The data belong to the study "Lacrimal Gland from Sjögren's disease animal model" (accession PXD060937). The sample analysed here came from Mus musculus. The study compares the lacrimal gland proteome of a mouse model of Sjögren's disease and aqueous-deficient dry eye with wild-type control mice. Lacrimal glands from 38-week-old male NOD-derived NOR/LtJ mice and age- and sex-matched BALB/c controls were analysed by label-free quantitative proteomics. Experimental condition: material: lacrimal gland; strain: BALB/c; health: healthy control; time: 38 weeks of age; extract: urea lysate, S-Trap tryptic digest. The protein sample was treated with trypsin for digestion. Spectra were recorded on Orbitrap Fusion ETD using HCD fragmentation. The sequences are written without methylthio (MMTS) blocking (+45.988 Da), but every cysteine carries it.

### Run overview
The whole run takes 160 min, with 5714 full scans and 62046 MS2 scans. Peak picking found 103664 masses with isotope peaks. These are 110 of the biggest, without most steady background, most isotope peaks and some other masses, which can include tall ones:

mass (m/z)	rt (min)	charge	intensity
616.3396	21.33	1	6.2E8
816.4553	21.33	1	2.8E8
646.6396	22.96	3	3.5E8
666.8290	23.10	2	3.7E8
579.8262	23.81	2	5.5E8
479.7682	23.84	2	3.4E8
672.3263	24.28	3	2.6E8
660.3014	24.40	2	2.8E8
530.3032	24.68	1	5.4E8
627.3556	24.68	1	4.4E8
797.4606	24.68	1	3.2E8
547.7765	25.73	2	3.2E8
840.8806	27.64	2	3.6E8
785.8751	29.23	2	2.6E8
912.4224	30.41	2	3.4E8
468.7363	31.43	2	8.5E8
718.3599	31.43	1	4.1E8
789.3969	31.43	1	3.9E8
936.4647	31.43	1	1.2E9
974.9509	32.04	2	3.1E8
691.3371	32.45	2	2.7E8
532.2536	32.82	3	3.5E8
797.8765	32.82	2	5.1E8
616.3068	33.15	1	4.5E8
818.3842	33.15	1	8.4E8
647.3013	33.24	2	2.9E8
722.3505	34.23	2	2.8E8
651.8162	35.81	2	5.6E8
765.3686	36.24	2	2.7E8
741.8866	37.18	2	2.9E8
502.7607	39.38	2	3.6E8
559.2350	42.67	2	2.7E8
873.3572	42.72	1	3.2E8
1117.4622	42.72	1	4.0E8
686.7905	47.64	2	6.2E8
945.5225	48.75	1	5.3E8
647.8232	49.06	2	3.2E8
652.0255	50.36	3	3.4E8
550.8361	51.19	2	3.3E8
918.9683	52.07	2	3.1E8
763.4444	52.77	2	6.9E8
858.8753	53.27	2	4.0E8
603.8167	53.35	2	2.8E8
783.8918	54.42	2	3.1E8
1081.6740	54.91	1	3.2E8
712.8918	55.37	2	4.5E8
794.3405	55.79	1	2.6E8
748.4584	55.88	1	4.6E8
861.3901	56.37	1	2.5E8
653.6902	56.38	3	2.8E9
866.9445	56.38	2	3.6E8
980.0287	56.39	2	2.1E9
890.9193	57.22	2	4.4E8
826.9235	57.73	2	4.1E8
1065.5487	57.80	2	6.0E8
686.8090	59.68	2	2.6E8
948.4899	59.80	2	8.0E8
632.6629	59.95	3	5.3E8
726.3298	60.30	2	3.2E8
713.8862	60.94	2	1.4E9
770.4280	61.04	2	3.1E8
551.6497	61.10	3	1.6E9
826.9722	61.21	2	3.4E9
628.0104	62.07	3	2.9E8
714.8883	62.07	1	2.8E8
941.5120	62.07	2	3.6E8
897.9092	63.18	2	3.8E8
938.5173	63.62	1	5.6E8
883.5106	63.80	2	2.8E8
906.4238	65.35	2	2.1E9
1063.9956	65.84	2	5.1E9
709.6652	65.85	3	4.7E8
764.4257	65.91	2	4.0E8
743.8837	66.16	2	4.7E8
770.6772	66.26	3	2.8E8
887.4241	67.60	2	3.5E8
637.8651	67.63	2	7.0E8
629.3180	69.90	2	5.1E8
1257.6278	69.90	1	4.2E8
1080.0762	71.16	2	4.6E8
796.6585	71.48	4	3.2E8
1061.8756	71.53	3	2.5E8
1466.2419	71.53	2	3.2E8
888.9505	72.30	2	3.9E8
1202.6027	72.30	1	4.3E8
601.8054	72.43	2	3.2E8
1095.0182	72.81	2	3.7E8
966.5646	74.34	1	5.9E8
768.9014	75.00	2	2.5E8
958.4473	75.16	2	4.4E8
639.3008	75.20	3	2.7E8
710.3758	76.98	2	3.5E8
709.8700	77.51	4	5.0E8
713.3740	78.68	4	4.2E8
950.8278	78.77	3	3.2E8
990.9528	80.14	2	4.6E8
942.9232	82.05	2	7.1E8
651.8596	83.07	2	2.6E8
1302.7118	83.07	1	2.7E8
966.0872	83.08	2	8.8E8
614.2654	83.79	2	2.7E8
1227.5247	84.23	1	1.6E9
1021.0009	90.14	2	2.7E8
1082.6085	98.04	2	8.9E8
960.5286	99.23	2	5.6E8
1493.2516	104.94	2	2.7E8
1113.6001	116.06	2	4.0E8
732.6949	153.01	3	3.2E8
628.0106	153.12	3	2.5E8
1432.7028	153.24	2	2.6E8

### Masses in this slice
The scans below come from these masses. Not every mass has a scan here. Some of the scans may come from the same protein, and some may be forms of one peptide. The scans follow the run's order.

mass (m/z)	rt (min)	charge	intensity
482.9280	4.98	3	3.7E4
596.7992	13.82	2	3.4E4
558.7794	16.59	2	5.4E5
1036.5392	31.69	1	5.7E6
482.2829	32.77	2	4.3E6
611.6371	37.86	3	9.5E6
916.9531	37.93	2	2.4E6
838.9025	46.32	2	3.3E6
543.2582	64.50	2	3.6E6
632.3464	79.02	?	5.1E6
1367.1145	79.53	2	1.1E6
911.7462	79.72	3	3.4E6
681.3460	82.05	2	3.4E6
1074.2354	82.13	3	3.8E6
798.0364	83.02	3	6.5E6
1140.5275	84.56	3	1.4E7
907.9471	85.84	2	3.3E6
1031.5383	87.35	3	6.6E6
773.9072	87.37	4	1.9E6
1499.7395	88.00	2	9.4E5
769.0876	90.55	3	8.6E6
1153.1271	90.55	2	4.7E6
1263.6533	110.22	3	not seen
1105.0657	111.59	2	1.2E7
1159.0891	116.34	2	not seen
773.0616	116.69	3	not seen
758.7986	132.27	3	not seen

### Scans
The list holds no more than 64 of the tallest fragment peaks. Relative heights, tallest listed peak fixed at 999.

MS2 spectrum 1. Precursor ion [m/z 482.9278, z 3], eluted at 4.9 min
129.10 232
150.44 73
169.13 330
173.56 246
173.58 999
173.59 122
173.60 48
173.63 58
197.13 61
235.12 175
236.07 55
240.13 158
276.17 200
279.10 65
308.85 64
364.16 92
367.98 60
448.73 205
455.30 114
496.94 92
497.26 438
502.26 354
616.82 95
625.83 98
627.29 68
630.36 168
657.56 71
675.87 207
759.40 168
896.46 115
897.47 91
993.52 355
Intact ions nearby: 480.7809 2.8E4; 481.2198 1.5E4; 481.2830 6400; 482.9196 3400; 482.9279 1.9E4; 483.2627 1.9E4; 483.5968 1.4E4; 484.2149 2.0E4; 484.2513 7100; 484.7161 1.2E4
Assignment: PVEKPHEKPETR
Reliability: 0.99
Could also be: none in contention
Fragment annotation: 276.17 = y2, 502.26 = y4, 630.36 = y5, 759.40 = y6, 896.46 = y7, 448.73 = y7^2, 993.52 = y8, 497.26 = y8^2, 625.83 = y10^2, 197.13 = b2, 616.82 = y10-H2O^2, 169.13 = a2, 235.12 = int(PH), 364.16 = int(PHE)

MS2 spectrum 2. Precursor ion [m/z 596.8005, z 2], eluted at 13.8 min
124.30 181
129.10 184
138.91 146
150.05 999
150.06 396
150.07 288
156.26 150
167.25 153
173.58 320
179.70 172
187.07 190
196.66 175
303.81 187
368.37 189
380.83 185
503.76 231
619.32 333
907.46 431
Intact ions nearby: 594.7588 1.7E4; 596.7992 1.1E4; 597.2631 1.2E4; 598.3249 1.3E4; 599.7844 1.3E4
Assignment: DAVAM[Oxidation]TDRLGK
Reliability: 0.50
Could also be: something unlisted (0.50)
Fragment annotation: 907.46 = y8, 503.76 = y9^2, 187.07 = b2, 129.10 = y1-H2O

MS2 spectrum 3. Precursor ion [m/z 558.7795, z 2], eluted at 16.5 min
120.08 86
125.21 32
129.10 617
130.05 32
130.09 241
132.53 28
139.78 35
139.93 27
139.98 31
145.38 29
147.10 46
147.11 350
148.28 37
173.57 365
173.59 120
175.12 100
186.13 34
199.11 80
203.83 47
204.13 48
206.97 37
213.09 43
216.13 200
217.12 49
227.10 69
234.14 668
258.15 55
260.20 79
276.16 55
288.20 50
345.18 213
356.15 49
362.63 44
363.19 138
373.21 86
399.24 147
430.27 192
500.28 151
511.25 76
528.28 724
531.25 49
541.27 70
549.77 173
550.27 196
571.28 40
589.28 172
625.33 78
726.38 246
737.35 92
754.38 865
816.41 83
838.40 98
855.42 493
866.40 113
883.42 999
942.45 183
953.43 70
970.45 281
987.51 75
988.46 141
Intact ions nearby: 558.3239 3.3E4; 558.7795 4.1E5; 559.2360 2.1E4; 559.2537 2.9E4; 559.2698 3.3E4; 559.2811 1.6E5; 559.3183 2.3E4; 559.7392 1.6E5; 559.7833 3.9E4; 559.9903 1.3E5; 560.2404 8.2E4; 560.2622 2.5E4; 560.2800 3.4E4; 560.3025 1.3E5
Assignment: RLEEPEESK
Reliability: 0.99
Could also be: none in contention
Fragment annotation: 147.11 = y1, 234.14 = y2, 363.19 = y3, 589.28 = y5, 399.24 = b3, 528.28 = b4, 625.33 = b5, 754.38 = b6, 883.42 = b7, 970.45 = b8, 129.10 = y1-H2O, 130.09 = y1-NH3, 216.13 = y2-H2O, 217.12 = y2-NH3, 345.18 = y3-H2O, 571.28 = y5-H2O, 511.25 = b4-NH3, 737.35 = b6-NH3, 866.40 = b7-NH3, 500.28 = a4, 726.38 = a6, 855.42 = a7, 942.45 = a8, 549.77 = parent-H2O^2, 550.27 = parent-NH3^2, 199.11 = int(EP-CO), 227.10 = int(EP), 356.15 = int(EEP)

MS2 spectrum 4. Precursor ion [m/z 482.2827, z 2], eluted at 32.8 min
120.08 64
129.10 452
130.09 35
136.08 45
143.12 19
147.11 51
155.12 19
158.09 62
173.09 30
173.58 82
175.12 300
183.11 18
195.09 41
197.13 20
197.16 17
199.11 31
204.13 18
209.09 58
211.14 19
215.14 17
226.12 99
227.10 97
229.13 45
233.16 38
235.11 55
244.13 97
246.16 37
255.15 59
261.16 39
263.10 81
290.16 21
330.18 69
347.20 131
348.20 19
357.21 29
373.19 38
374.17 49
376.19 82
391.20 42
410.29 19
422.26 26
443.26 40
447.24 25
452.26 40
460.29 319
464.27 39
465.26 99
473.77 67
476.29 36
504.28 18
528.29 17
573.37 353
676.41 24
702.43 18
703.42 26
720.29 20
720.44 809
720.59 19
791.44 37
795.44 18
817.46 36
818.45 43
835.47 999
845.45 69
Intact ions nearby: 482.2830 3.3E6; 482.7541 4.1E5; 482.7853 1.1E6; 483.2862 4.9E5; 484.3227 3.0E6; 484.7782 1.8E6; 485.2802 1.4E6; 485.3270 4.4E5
Assignment: KDFLLTAR
Reliability: 0.99
Could also be: none in contention
Fragment annotation: 175.12 = y1, 246.16 = y2, 347.20 = y3, 460.29 = y4, 573.37 = y5, 720.44 = y6, 835.47 = y7, 244.13 = b2, 391.20 = b3, 504.28 = b4, 158.09 = y1-NH3, 229.13 = y2-NH3, 330.18 = y3-NH3, 443.26 = y4-NH3, 702.43 = y6-H2O, 703.42 = y6-NH3, 817.46 = y7-H2O, 226.12 = b2-H2O, 227.10 = b2-NH3, 373.19 = b3-H2O, 374.17 = b3-NH3, 476.29 = a4, 473.77 = parent-NH3^2, 173.09 = int(TA), 197.13 = int(LT-H2O), 215.14 = int(LT), 233.16 = int(FL-CO), 235.11 = int(DF-CO), 261.16 = int(FL), 263.10 = int(DF), 376.19 = int(DFL), 120.08 = immonium F

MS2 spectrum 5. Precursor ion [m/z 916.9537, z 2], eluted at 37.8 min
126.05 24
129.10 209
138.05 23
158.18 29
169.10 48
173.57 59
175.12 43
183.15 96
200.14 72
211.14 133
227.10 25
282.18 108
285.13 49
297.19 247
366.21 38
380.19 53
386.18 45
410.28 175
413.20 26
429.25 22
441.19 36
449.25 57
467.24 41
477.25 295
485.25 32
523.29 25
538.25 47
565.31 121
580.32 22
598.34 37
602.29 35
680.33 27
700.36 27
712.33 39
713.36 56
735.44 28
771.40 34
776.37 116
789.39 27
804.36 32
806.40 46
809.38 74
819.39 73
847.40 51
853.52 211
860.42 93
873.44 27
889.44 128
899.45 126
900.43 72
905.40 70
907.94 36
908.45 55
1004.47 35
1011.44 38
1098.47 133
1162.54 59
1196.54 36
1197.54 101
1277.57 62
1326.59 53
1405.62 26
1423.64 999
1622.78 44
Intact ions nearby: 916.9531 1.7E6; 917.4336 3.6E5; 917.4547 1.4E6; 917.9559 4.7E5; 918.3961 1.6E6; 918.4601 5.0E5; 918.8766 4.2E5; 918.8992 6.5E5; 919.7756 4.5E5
Assignment: LPAKPEVSSDEDVQYR
Reliability: 0.99
Could also be: none in contention
Fragment annotation: 175.12 = y1, 565.31 = y4, 680.33 = y5, 809.38 = y6, 1011.44 = y8, 1098.47 = y9, 1197.54 = y10, 1326.59 = y11, 1423.64 = y12, 712.33 = y12^2, 776.37 = y13^2, 1622.78 = y14, 860.42 = y15^2, 211.14 = b2, 282.18 = b3, 410.28 = b4, 735.44 = b7, 1405.62 = y12-H2O, 183.15 = a2, 907.94 = parent-H2O^2, 908.45 = parent-NH3^2, 169.10 = int(PA), 200.14 = int(AK), 227.10 = int(PE), 297.19 = int(PAK), 523.29 = int(PAKPE)

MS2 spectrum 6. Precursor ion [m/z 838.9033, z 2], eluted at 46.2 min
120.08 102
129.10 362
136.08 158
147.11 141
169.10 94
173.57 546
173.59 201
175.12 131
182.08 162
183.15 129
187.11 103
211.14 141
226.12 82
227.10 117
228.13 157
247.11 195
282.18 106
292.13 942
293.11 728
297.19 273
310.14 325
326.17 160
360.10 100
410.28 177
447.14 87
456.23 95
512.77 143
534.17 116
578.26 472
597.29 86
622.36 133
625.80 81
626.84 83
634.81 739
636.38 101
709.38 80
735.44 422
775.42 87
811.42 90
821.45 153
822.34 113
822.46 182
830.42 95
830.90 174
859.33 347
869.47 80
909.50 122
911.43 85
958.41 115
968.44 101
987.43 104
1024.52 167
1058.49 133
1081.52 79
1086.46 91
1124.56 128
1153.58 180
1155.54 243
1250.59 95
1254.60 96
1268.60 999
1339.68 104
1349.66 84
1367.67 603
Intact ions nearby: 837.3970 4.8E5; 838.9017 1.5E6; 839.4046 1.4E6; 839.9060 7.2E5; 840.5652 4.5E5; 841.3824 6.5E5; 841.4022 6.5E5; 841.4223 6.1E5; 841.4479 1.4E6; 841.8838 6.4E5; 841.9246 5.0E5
Compared with scan 5, this peptide measures about 156.10 Da lighter. The peaks in common include scan 5's b2, b3, b4 and b7.
Assignment: LPAKPEVSSDEDVQY
Reliability: 0.99
Could also be: none in contention
Fragment annotation: 182.08 = y1, 310.14 = y2, 211.14 = b2, 282.18 = b3, 410.28 = b4, 636.38 = b6, 735.44 = b7, 822.46 = b8, 909.50 = b9, 1024.52 = b10, 512.77 = b10^2, 1153.58 = b11, 1268.60 = b12, 634.81 = b12^2, 1367.67 = b13, 292.13 = y2-H2O, 293.11 = y2-NH3, 1250.59 = b12-H2O, 625.80 = b12-H2O^2, 1349.66 = b13-H2O, 183.15 = a2, 1339.68 = a13, 169.10 = int(PA), 187.11 = int(VS), 227.10 = int(PE), 228.13 = int(VQ), 297.19 = int(PAK), 326.17 = int(PEV), 360.10 = int(DED), 447.14 = int(SDED), 622.36 = int(PAKPEV), 136.08 = immonium Y

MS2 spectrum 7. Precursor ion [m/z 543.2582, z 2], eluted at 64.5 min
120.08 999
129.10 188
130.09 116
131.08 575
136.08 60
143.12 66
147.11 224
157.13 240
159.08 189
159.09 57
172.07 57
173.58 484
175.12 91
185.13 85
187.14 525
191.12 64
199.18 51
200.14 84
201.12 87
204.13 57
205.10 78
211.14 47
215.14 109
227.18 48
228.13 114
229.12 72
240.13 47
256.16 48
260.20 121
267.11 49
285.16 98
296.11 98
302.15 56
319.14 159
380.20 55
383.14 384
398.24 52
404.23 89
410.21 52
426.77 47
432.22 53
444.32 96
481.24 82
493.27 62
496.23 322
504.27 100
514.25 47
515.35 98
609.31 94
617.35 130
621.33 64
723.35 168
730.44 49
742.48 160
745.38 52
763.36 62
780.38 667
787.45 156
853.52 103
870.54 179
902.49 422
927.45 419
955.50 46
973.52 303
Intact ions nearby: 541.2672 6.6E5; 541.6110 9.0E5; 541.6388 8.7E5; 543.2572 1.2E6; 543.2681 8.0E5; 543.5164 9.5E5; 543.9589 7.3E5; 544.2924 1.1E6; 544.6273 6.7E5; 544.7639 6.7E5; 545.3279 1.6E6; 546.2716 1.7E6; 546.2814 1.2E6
Assignment: SAVGKM[Oxidation]LSCK
Reliability: 0.98
Could also be: none in contention
Fragment annotation: 147.11 = y1, 296.11 = y2, 383.14 = y3, 496.23 = y4, 927.45 = y8, 159.08 = b2, 129.10 = y1-H2O, 130.09 = y1-NH3, 240.13 = b3-H2O, 131.08 = a2, 228.13 = int(AVG), 432.22 = int(VGKM[Oxidation])

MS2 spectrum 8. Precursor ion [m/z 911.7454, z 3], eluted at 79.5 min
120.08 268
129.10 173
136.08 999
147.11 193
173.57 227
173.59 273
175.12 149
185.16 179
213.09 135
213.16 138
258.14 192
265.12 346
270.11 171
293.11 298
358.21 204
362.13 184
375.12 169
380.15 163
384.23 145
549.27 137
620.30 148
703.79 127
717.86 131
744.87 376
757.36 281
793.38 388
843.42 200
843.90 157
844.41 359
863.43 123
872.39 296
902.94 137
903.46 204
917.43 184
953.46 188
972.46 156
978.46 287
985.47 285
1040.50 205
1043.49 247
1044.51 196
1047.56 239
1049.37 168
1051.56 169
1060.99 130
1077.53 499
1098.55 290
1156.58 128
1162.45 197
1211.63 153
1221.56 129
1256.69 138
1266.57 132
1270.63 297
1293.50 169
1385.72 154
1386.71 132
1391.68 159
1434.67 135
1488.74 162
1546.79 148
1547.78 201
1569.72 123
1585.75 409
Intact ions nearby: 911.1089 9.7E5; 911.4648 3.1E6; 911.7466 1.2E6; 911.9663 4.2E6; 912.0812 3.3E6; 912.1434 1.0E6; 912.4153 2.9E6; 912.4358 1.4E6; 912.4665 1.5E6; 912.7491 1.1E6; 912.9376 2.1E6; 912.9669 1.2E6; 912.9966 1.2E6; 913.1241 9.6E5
Assignment: YESAYGTQFTPCQLLLDHANNSSK
Reliability: 0.99
Could also be: none in contention
Fragment annotation: 147.11 = y1, 549.27 = y5, 620.30 = y6, 757.36 = y7, 872.39 = y8, 985.47 = y9, 1098.55 = y10, 1211.63 = y11, 1585.75 = y14, 793.38 = y14^2, 843.90 = y15^2, 917.43 = y16^2, 293.11 = b2, 380.15 = b3, 129.10 = y1-H2O, 972.46 = y17-H2O^2, 362.13 = b3-H2O, 265.12 = a2, 375.12 = int(PCQ), 120.08 = immonium F, 136.08 = immonium Y

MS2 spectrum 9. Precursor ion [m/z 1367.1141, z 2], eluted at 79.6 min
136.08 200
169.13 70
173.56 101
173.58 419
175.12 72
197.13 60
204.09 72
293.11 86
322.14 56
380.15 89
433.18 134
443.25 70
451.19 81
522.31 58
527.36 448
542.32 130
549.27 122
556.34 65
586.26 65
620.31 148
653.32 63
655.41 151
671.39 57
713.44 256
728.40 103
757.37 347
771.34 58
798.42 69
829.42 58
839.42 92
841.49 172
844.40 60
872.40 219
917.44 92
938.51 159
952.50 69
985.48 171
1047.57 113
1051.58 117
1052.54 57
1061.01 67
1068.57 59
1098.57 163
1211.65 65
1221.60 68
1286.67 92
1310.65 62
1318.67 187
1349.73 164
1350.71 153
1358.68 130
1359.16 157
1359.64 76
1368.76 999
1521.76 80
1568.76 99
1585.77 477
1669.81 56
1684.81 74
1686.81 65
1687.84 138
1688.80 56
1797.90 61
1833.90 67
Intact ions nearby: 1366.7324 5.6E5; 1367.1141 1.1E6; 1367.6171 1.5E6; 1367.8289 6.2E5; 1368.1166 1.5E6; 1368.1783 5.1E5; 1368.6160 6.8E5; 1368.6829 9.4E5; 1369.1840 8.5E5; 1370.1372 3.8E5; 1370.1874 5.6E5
The same neutral mass as scan 8, in a different charge state and at about the same time. Shared peaks include scan 8's y6, y7, y8, y9, y10, y11, y14 and y16^2.
Assignment: YESAYGTQFTPCQLLLDHANNSSK
Reliability: 0.99
Could also be: none in contention
Fragment annotation: 549.27 = y5, 620.31 = y6, 757.37 = y7, 872.40 = y8, 985.48 = y9, 1098.57 = y10, 1211.65 = y11, 1585.77 = y14, 1686.81 = y15, 1833.90 = y16, 917.44 = y16^2, 293.11 = b2, 380.15 = b3, 451.19 = b4, 1568.76 = y14-NH3, 1669.81 = y15-NH3, 433.18 = b4-H2O, 322.14 = int(SAY), 136.08 = immonium Y

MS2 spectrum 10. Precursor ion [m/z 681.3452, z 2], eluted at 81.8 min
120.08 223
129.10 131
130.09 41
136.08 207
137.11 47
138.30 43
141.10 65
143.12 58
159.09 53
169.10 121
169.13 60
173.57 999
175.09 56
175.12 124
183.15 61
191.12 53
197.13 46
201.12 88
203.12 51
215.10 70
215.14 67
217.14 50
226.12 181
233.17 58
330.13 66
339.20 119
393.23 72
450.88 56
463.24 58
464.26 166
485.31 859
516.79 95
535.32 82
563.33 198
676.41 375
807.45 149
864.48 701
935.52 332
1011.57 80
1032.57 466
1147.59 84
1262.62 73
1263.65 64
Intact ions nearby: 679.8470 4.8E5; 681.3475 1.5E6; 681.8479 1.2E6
Assignment: VDDPAGMLVAAFR
Reliability: 0.99
Could also be: none in contention
Fragment annotation: 175.12 = y1, 393.23 = y3, 464.26 = y4, 563.33 = y5, 676.41 = y6, 807.45 = y7, 864.48 = y8, 935.52 = y9, 1032.57 = y10, 516.79 = y10^2, 1147.59 = y11, 1262.62 = y12, 215.10 = b2, 330.13 = b3, 141.10 = int(PA-CO), 169.10 = int(PA), 226.12 = int(PAG), 120.08 = immonium F

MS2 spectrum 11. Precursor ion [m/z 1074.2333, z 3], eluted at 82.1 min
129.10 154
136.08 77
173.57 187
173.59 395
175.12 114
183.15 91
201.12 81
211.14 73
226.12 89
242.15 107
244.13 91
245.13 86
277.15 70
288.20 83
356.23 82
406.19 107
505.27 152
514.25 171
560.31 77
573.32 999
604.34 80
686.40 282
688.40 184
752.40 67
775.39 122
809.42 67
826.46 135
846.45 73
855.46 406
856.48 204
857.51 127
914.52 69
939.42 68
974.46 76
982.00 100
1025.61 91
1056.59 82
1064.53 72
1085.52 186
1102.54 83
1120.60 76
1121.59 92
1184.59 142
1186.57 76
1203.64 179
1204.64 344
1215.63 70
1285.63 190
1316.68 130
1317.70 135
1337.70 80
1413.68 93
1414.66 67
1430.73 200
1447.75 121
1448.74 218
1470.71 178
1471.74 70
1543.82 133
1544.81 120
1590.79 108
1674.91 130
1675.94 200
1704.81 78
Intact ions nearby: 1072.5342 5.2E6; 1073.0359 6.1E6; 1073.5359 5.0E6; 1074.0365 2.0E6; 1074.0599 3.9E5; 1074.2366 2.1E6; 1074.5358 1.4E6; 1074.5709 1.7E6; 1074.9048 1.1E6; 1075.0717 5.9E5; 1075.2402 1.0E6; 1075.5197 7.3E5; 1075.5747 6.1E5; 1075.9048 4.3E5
Assignment: KNIILEEGKEILVGDVGQTVDDPYTTFVK
Reliability: 0.90
Could also be: none in contention
Fragment annotation: 855.46 = y7, 1085.52 = y9, 1184.59 = y10, 1285.63 = y11, 1413.68 = y12, 1470.71 = y13, 356.23 = b3, 1025.61 = b9, 826.46 = b15^2, 129.10 = y1-H2O, 226.12 = b2-NH3, 136.08 = immonium Y

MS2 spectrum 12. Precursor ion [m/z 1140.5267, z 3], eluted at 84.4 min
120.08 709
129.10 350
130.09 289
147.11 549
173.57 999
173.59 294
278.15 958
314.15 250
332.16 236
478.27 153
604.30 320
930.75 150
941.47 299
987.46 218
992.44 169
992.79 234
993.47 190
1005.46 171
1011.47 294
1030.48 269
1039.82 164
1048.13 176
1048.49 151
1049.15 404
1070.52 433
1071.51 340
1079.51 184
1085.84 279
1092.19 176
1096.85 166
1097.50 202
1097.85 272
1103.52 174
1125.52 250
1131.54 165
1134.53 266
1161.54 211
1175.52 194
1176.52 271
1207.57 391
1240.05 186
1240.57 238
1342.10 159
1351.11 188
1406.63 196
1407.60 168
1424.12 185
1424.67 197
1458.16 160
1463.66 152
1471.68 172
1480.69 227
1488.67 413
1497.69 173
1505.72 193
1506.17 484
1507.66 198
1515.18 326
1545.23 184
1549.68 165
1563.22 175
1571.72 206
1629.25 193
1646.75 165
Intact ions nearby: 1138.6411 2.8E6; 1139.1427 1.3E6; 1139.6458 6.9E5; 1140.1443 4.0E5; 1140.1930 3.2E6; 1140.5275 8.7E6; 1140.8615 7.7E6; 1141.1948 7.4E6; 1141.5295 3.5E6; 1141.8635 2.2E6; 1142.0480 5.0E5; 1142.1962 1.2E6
Assignment: unidentified

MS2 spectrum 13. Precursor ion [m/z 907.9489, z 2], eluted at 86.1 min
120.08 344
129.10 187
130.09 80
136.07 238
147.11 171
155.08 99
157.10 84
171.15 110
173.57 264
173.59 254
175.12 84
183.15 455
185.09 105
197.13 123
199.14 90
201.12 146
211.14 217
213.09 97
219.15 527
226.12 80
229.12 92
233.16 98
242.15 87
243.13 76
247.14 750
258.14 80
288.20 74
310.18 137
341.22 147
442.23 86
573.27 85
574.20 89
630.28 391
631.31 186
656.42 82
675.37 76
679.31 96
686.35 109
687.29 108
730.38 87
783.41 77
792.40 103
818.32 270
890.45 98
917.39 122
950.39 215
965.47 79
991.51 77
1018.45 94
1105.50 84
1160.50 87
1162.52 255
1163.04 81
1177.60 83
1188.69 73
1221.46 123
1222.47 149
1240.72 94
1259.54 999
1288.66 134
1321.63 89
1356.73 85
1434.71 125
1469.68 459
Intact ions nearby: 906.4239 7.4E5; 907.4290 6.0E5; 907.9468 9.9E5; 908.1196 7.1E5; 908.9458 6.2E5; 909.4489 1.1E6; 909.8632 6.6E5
Assignment: VFVPLPGSTVMLCDYK
Reliability: 0.99
Could also be: none in contention
Fragment annotation: 147.11 = y1, 310.18 = y2, 574.20 = y4, 687.29 = y5, 818.32 = y6, 917.39 = y7, 1018.45 = y8, 1259.54 = y11, 630.28 = y11^2, 1469.68 = y13, 247.14 = b2, 129.10 = y1-H2O, 130.09 = y1-NH3, 219.15 = a2, 155.08 = int(PG), 183.15 = int(PL-CO), 197.13 = int(VP), 201.12 = int(TV), 211.14 = int(PL), 442.23 = int(PGSTV), 573.27 = int(PGSTVM), 120.08 = immonium F, 136.07 = immonium Y

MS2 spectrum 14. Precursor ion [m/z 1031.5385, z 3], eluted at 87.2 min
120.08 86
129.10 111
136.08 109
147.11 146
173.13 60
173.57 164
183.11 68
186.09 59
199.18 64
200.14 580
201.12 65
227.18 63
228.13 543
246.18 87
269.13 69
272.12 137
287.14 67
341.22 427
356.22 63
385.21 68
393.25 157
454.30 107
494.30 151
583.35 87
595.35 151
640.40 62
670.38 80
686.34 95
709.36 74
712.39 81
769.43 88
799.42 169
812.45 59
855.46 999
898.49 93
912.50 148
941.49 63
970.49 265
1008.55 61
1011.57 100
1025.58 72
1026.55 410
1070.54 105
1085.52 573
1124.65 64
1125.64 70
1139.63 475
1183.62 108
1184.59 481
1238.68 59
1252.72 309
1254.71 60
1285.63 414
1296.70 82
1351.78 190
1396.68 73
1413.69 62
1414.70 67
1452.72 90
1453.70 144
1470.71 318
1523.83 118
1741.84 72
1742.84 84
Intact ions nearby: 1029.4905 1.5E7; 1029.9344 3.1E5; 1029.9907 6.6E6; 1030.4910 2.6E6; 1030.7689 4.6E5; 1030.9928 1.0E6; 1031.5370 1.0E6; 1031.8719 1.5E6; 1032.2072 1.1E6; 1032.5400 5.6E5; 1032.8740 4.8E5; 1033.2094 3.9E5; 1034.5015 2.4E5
Against scan 11, this peptide measures about 128.08 Da lighter. Recurring here: scan 11's y7, y9, y10, y11, y12 and y13.
Assignment: NIILEEGKEILVGDVGQTVDDPYTTFVK
Reliability: 0.99
Could also be: none in contention
Fragment annotation: 147.11 = y1, 246.18 = y2, 393.25 = y3, 494.30 = y4, 595.35 = y5, 855.46 = y7, 970.49 = y8, 1085.52 = y9, 1184.59 = y10, 1285.63 = y11, 1413.69 = y12, 1470.71 = y13, 1741.84 = y16, 228.13 = b2, 341.22 = b3, 454.30 = b4, 583.35 = b5, 712.39 = b6, 1026.55 = b9, 1139.63 = b10, 1252.72 = b11, 1351.78 = b12, 1523.83 = b14, 129.10 = y1-H2O, 1452.72 = y13-H2O, 1008.55 = b9-H2O, 200.14 = a2, 173.13 = int(TV-CO), 183.11 = int(TV-H2O), 186.09 = int(GQ), 199.18 = int(II-CO), 201.12 = int(TV), 227.18 = int(II), 269.13 = int(GQT-H2O), 272.12 = int(VGD), 287.14 = int(GQT), 356.22 = int(ILE), 385.21 = int(LVGD), 709.36 = int(PYTTFV), 120.08 = immonium F, 136.08 = immonium Y, 1414.70 = y12 isotope, 1742.84 = y16 isotope

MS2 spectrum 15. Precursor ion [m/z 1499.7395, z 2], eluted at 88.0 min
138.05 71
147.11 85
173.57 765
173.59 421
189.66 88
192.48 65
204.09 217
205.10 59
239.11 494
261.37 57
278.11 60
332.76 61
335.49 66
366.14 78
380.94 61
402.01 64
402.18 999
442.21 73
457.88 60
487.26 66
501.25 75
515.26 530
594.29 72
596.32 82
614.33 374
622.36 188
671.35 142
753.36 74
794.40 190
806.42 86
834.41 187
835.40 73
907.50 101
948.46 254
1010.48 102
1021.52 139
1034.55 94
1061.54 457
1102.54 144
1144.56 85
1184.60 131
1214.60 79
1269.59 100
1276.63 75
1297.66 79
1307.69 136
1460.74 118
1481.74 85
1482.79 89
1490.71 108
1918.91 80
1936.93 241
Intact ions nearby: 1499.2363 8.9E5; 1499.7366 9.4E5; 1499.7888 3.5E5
Assignment: no confident match
Part of the spectrum fits: THYIVGYNLPSYEYLYNLGDQYALK (2+, m/z 1499.24): 147.11 = y1, 239.11 = b2, 402.18 = b3, 515.26 = b4, 614.33 = b5, 622.36 = y5, 671.35 = b6, 794.40 = y7, 834.41 = b7, 948.46 = b8, 1061.54 = b9, 1184.60 = y10, 1460.74 = y12, 1936.93 = y16

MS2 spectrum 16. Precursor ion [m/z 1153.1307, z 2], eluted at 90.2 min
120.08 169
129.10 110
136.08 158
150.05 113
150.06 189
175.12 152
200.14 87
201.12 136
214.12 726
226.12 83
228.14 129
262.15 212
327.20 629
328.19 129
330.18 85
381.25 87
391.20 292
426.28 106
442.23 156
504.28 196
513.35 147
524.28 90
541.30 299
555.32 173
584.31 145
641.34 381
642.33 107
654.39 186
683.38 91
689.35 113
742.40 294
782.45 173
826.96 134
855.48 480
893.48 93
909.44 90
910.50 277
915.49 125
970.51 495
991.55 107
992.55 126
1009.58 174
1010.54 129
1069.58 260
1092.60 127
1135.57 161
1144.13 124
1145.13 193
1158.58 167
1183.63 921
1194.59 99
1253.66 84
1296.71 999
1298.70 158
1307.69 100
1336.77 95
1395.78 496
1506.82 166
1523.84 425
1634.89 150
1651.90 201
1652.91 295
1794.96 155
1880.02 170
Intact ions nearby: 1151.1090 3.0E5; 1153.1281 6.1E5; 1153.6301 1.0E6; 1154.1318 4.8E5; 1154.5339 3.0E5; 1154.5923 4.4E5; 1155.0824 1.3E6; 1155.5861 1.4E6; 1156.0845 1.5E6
Assignment: VNIVDLQQVINVDLTHIESR
Reliability: 0.99
Could also be: none in contention
Fragment annotation: 175.12 = y1, 262.15 = y2, 391.20 = y3, 504.28 = y4, 641.34 = y5, 742.40 = y6, 855.48 = y7, 970.51 = y8, 1069.58 = y9, 1183.63 = y10, 1296.71 = y11, 1395.78 = y12, 1523.84 = y13, 1651.90 = y14, 1880.02 = y16, 214.12 = b2, 327.20 = b3, 426.28 = b4, 541.30 = b5, 654.39 = b6, 782.45 = b7, 910.50 = b8, 1009.58 = b9, 1506.82 = y13-NH3, 1634.89 = y14-NH3, 524.28 = b5-NH3, 893.48 = b8-NH3, 991.55 = b9-H2O, 992.55 = b9-NH3, 1144.13 = parent-H2O^2, 200.14 = int(NI-CO), 228.14 = int(NI), 328.19 = int(IVD), 442.23 = int(NIVD), 1652.91 = y14 isotope

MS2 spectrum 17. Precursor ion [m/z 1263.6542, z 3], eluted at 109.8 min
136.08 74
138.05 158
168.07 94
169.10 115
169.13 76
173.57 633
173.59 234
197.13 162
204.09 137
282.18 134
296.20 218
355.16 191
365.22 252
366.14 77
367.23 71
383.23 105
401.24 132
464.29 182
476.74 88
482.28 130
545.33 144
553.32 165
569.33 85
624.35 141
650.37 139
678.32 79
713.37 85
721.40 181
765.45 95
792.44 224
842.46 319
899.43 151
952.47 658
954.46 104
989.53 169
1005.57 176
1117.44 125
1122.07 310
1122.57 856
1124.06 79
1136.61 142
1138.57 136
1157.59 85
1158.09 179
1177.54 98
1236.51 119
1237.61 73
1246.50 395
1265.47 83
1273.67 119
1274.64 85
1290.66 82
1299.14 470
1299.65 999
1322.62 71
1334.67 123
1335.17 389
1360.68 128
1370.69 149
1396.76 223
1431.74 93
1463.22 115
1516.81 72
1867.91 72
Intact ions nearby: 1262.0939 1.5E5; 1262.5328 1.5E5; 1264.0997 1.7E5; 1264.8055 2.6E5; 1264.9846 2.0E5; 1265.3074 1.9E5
Assignment: VSLTPAPVVWAAPGEAPPELLCLASHFFPAEGLEVK
Reliability: 0.90
Could also be: none in contention
Fragment annotation: 545.33 = y5, 842.46 = y8, 989.53 = y9, 1136.61 = y10, 1273.67 = y11, 1360.68 = y12, 1431.74 = y13, 1122.07 = y20^2, 1157.59 = y21^2, 1299.14 = y24^2, 1334.67 = y25^2, 1463.22 = y27^2, 401.24 = b4, 569.33 = b6, 765.45 = b8, 169.10 = b2-H2O, 282.18 = b3-H2O, 383.23 = b4-H2O, 296.20 = int(PVV), 355.16 = int(APGE), 365.22 = int(PAPV), 367.23 = int(APVV), 464.29 = int(PAPVV), 482.28 = int(PVVW), 553.32 = int(PVVWA), 624.35 = int(PVVWAA), 650.37 = int(PAPVVW), 1158.09 = y21^2 isotope, 1299.65 = y24^2 isotope

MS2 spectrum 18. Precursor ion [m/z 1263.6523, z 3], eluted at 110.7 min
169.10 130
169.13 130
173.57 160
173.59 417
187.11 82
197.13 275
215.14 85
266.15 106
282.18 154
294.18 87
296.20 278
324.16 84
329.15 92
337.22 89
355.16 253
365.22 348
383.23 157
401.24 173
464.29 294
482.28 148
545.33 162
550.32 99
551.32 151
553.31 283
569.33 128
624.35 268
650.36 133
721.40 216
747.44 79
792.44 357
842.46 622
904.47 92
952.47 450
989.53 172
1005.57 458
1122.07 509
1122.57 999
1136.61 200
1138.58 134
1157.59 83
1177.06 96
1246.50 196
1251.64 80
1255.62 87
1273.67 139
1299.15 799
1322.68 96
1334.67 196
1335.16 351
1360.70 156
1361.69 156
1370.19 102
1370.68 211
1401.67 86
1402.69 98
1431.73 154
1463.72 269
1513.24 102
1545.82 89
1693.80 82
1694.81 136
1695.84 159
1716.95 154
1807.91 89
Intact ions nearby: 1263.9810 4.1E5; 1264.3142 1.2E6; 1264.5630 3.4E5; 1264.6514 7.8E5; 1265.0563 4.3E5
The same precursor as scan 17. The peaks in common include that scan's y10, y11, y12, y13, y20^2, y21^2, y24^2 and y25^2.
Assignment: VSLTPAPVVWAAPGEAPPELLCLASHFFPAEGLEVK
Reliability: 0.90
Could also be: none in contention
Fragment annotation: 545.33 = y5, 842.46 = y8, 989.53 = y9, 1136.61 = y10, 1273.67 = y11, 1360.70 = y12, 1431.73 = y13, 1693.80 = y15, 1122.07 = y20^2, 1157.59 = y21^2, 1299.15 = y24^2, 1334.67 = y25^2, 1370.19 = y26^2, 187.11 = b2, 401.24 = b4, 569.33 = b6, 169.10 = b2-H2O, 282.18 = b3-H2O, 383.23 = b4-H2O, 551.32 = b6-H2O, 747.44 = b8-H2O, 266.15 = int(PAP), 296.20 = int(PVV), 324.16 = int(PPE), 355.16 = int(APGE), 365.22 = int(PAPV), 464.29 = int(PAPVV), 482.28 = int(PVVW), 550.32 = int(PPELL), 553.31 = int(PVVWA), 624.35 = int(PVVWAA), 650.36 = int(PAPVVW), 1122.57 = y20^2 isotope, 1335.16 = y25^2 isotope, 1361.69 = y12 isotope, 1370.68 = y26^2 isotope, 1694.81 = y15 isotope

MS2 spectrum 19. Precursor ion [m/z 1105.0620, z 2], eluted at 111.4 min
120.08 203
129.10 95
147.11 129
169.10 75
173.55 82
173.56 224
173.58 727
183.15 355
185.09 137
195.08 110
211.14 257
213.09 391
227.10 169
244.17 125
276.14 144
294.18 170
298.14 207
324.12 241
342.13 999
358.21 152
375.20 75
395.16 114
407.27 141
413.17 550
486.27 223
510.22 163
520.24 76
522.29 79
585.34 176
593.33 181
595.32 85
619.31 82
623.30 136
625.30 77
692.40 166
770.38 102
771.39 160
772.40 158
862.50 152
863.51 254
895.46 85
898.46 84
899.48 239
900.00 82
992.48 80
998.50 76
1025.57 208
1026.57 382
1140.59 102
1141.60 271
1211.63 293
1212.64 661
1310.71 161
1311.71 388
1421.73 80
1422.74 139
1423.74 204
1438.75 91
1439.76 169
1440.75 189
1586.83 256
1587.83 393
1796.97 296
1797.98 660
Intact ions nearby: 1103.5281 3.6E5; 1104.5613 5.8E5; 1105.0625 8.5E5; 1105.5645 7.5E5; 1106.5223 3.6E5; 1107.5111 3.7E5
Assignment: DPEAPIFQ[Deamidated]VADYGIVADLFK
Reliability: 0.45
Could also be: DPEAPIFQVADYGIVADLFK selected as M+1 (0.40)
Fragment annotation (top candidate): 147.11 = y1, 294.18 = y2, 407.27 = y3, 522.29 = y4, 593.33 = y5, 692.40 = y6, 862.50 = y8, 1025.57 = y9, 1140.59 = y10, 1211.63 = y11, 1310.71 = y12, 1439.76 = y13, 1586.83 = y14, 1796.97 = y16, 213.09 = b2, 342.13 = b3, 413.17 = b4, 510.22 = b5, 623.30 = b6, 770.38 = b7, 998.50 = b9, 129.10 = y1-H2O, 1421.73 = y13-H2O, 1422.74 = y13-NH3, 195.08 = b2-H2O, 324.12 = b3-H2O, 395.16 = b4-H2O, 185.09 = a2, 169.10 = int(AP), 183.15 = int(PI-CO), 211.14 = int(PI), 227.10 = int(PE), 298.14 = int(PEA), 358.21 = int(PIF), 120.08 = immonium F, 1423.74 = y13-NH3 isotope, 1440.75 = y13 isotope, 1587.83 = y14 isotope

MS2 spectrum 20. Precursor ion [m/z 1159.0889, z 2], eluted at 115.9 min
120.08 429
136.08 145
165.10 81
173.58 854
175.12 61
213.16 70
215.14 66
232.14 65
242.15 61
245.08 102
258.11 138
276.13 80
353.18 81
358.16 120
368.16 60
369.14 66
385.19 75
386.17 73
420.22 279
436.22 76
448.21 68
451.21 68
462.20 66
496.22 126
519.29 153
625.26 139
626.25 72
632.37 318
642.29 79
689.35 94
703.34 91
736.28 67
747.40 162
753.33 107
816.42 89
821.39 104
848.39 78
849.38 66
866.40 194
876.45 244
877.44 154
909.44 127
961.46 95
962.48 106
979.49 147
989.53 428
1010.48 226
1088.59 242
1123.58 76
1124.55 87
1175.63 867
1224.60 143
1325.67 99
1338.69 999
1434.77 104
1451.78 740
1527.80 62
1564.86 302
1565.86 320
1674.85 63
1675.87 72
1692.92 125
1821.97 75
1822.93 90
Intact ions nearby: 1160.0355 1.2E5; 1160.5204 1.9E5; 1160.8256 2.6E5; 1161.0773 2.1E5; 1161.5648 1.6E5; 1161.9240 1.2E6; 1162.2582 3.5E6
Assignment: YGFQEQLLYSVLEDLVSTGR
Reliability: 0.99
Could also be: none in contention
Fragment annotation: 175.12 = y1, 232.14 = y2, 420.22 = y4, 519.29 = y5, 632.37 = y6, 747.40 = y7, 876.45 = y8, 989.53 = y9, 1088.59 = y10, 1175.63 = y11, 1338.69 = y12, 1451.78 = y13, 1564.86 = y14, 1692.92 = y15, 1821.97 = y16, 368.16 = b3, 496.22 = b4, 625.26 = b5, 866.40 = b7, 979.49 = b8, 848.39 = b7-H2O, 849.38 = b7-NH3, 1124.55 = b9-H2O, 213.16 = int(VL), 242.15 = int(QL), 245.08 = int(ED), 258.11 = int(QE), 276.13 = int(FQ), 358.16 = int(LED), 386.17 = int(QEQ), 462.20 = int(GFQE), 120.08 = immonium F, 136.08 = immonium Y, 1565.86 = y14 isotope

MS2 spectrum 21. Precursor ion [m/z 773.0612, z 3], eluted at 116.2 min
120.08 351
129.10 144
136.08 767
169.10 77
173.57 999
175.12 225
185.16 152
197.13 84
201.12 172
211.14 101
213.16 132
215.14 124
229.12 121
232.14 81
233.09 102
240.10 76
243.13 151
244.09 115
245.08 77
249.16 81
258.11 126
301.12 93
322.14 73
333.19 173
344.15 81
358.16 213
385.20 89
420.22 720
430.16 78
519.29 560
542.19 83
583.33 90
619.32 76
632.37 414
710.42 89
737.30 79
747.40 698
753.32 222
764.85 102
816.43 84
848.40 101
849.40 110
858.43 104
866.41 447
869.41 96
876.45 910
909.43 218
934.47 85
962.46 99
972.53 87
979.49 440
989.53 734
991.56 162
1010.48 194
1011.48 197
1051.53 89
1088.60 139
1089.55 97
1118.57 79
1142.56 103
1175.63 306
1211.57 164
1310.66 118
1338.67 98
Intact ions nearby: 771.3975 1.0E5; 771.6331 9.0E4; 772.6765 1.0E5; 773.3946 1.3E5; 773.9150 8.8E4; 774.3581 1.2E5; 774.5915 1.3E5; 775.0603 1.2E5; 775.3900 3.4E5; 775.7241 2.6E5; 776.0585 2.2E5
The same neutral mass as scan 20, at another charge and at about the same time. The peaks in common include that scan's y4, y5, y6, y7, y8, y9, y10 and y11.
Assignment: YGFQEQLLYSVLEDLVSTGR
Reliability: 0.99
Could also be: none in contention
Fragment annotation: 175.12 = y1, 232.14 = y2, 333.19 = y3, 420.22 = y4, 519.29 = y5, 632.37 = y6, 747.40 = y7, 876.45 = y8, 989.53 = y9, 1088.60 = y10, 1175.63 = y11, 753.32 = b6, 866.41 = b7, 979.49 = b8, 1142.56 = b9, 858.43 = y8-H2O, 848.40 = b7-H2O, 962.46 = b8-NH3, 1211.57 = b10-H2O, 1310.66 = b11-H2O, 185.16 = int(VL-CO), 201.12 = int(DL-CO), 213.16 = int(VL), 215.14 = int(LE-CO), 229.12 = int(DL), 240.10 = int(QE-H2O), 243.13 = int(LE), 245.08 = int(ED), 258.11 = int(QE), 358.16 = int(LED), 120.08 = immonium F, 136.08 = immonium Y, 849.40 = b7-H2O isotope

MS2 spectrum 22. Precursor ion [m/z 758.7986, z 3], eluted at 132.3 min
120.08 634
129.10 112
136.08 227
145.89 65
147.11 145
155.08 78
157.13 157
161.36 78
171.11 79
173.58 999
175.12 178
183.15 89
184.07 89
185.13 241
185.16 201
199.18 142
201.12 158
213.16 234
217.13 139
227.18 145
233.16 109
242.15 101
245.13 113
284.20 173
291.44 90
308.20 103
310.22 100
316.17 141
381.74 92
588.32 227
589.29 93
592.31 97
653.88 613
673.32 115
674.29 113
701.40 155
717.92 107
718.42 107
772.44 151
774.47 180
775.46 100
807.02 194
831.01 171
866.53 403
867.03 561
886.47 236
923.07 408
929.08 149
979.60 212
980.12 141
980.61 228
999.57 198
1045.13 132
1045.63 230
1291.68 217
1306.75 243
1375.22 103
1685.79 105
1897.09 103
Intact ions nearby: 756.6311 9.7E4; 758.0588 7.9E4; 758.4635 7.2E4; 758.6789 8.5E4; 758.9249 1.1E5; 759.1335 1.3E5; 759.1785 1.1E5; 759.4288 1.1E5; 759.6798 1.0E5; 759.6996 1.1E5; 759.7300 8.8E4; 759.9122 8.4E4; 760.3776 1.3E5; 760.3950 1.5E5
Assignment: ALMLLALLTLFALLSRLTGSR selected as M+1
Reliability: 0.90
Could also be: none in contention
Fragment annotation: 175.12 = y1, 717.92 = y13^2, 774.47 = y14^2, 831.01 = y15^2, 866.53 = y16^2, 923.07 = y17^2, 979.60 = y18^2, 1045.13 = y19^2, 185.13 = b2, 316.17 = b3, 157.13 = a2, 120.08 = immonium F, 718.42 = y13^2 isotope, 867.03 = y16^2 isotope, 1045.63 = y19^2 isotope

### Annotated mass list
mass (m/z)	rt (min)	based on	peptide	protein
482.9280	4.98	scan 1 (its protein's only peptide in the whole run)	PVEKPHEKPETR	Larp4 (rests on one peptide)
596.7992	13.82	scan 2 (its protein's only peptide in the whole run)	DAVAM[Oxidation]TDRLGK (only a guess)	Fsd2, if the peptide is right (rests on one peptide)
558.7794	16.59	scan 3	RLEEPEESK	Eif3j1 (or a close relative)
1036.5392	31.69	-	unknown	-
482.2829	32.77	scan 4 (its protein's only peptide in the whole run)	KDFLLTAR	Rpl38 (rests on one peptide)
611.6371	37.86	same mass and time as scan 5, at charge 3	LPAKPEVSSDEDVQYR	Hadha
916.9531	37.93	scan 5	LPAKPEVSSDEDVQYR	Hadha
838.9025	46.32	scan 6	LPAKPEVSSDEDVQY	Hadha
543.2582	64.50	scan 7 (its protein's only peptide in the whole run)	SAVGKM[Oxidation]LSCK	Predicted gene 11100 (A0A5F8MPS3) (rests on one peptide)
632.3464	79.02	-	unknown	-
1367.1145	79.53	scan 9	YESAYGTQFTPCQLLLDHANNSSK	Hadha
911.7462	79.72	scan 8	YESAYGTQFTPCQLLLDHANNSSK	Hadha
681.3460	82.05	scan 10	VDDPAGMLVAAFR	Tapbp
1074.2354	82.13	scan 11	KNIILEEGKEILVGDVGQTVDDPYTTFVK	Cfl1
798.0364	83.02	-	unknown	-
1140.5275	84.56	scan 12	unknown	-
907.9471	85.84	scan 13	VFVPLPGSTVMLCDYK	Odr4
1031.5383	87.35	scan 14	NIILEEGKEILVGDVGQTVDDPYTTFVK	Cfl1
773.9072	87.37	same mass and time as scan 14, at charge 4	NIILEEGKEILVGDVGQTVDDPYTTFVK	Cfl1
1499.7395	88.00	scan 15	unknown	-
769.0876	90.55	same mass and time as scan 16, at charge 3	VNIVDLQQVINVDLTHIESR	Ufl1
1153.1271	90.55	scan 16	VNIVDLQQVINVDLTHIESR	Ufl1
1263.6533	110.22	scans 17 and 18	VSLTPAPVVWAAPGEAPPELLCLASHFFPAEGLEVK	Tapbp
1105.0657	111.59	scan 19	DPEAPIFQ[Deamidated]VADYGIVADLFK (uncertain)	Etfa
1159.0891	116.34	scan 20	YGFQEQLLYSVLEDLVSTGR	Ufl1
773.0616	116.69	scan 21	YGFQEQLLYSVLEDLVSTGR	Ufl1
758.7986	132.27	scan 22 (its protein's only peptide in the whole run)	ALMLLALLTLFALLSRLTGSR selected as M+1	Tmem109 (rests on one peptide)

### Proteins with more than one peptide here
- Scans 5, 6, 8 and 9: 3 peptides of Trifunctional enzyme subunit alpha, mitochondrial (Hadha, Q8BMS1). These scans cover residues 661-676 and 736-759 of its 763 residues.
- Scans 10, 17 and 18: 2 peptides of Tapasin (Tapbp, Q5XW49). These scans cover residues 70-82 and 296-331 of its 464 residues.
- Scans 11 and 14: 2 peptides of Cofilin-1 (Cfl1, P18760). These scans cover residues 45-73 of its 166 residues.
- Scans 16, 20 and 21: 2 peptides of E3 UFM1-protein ligase 1 (Ufl1, Q8CCJ3). These scans cover residues 77-96 and 210-229 of its 793 residues.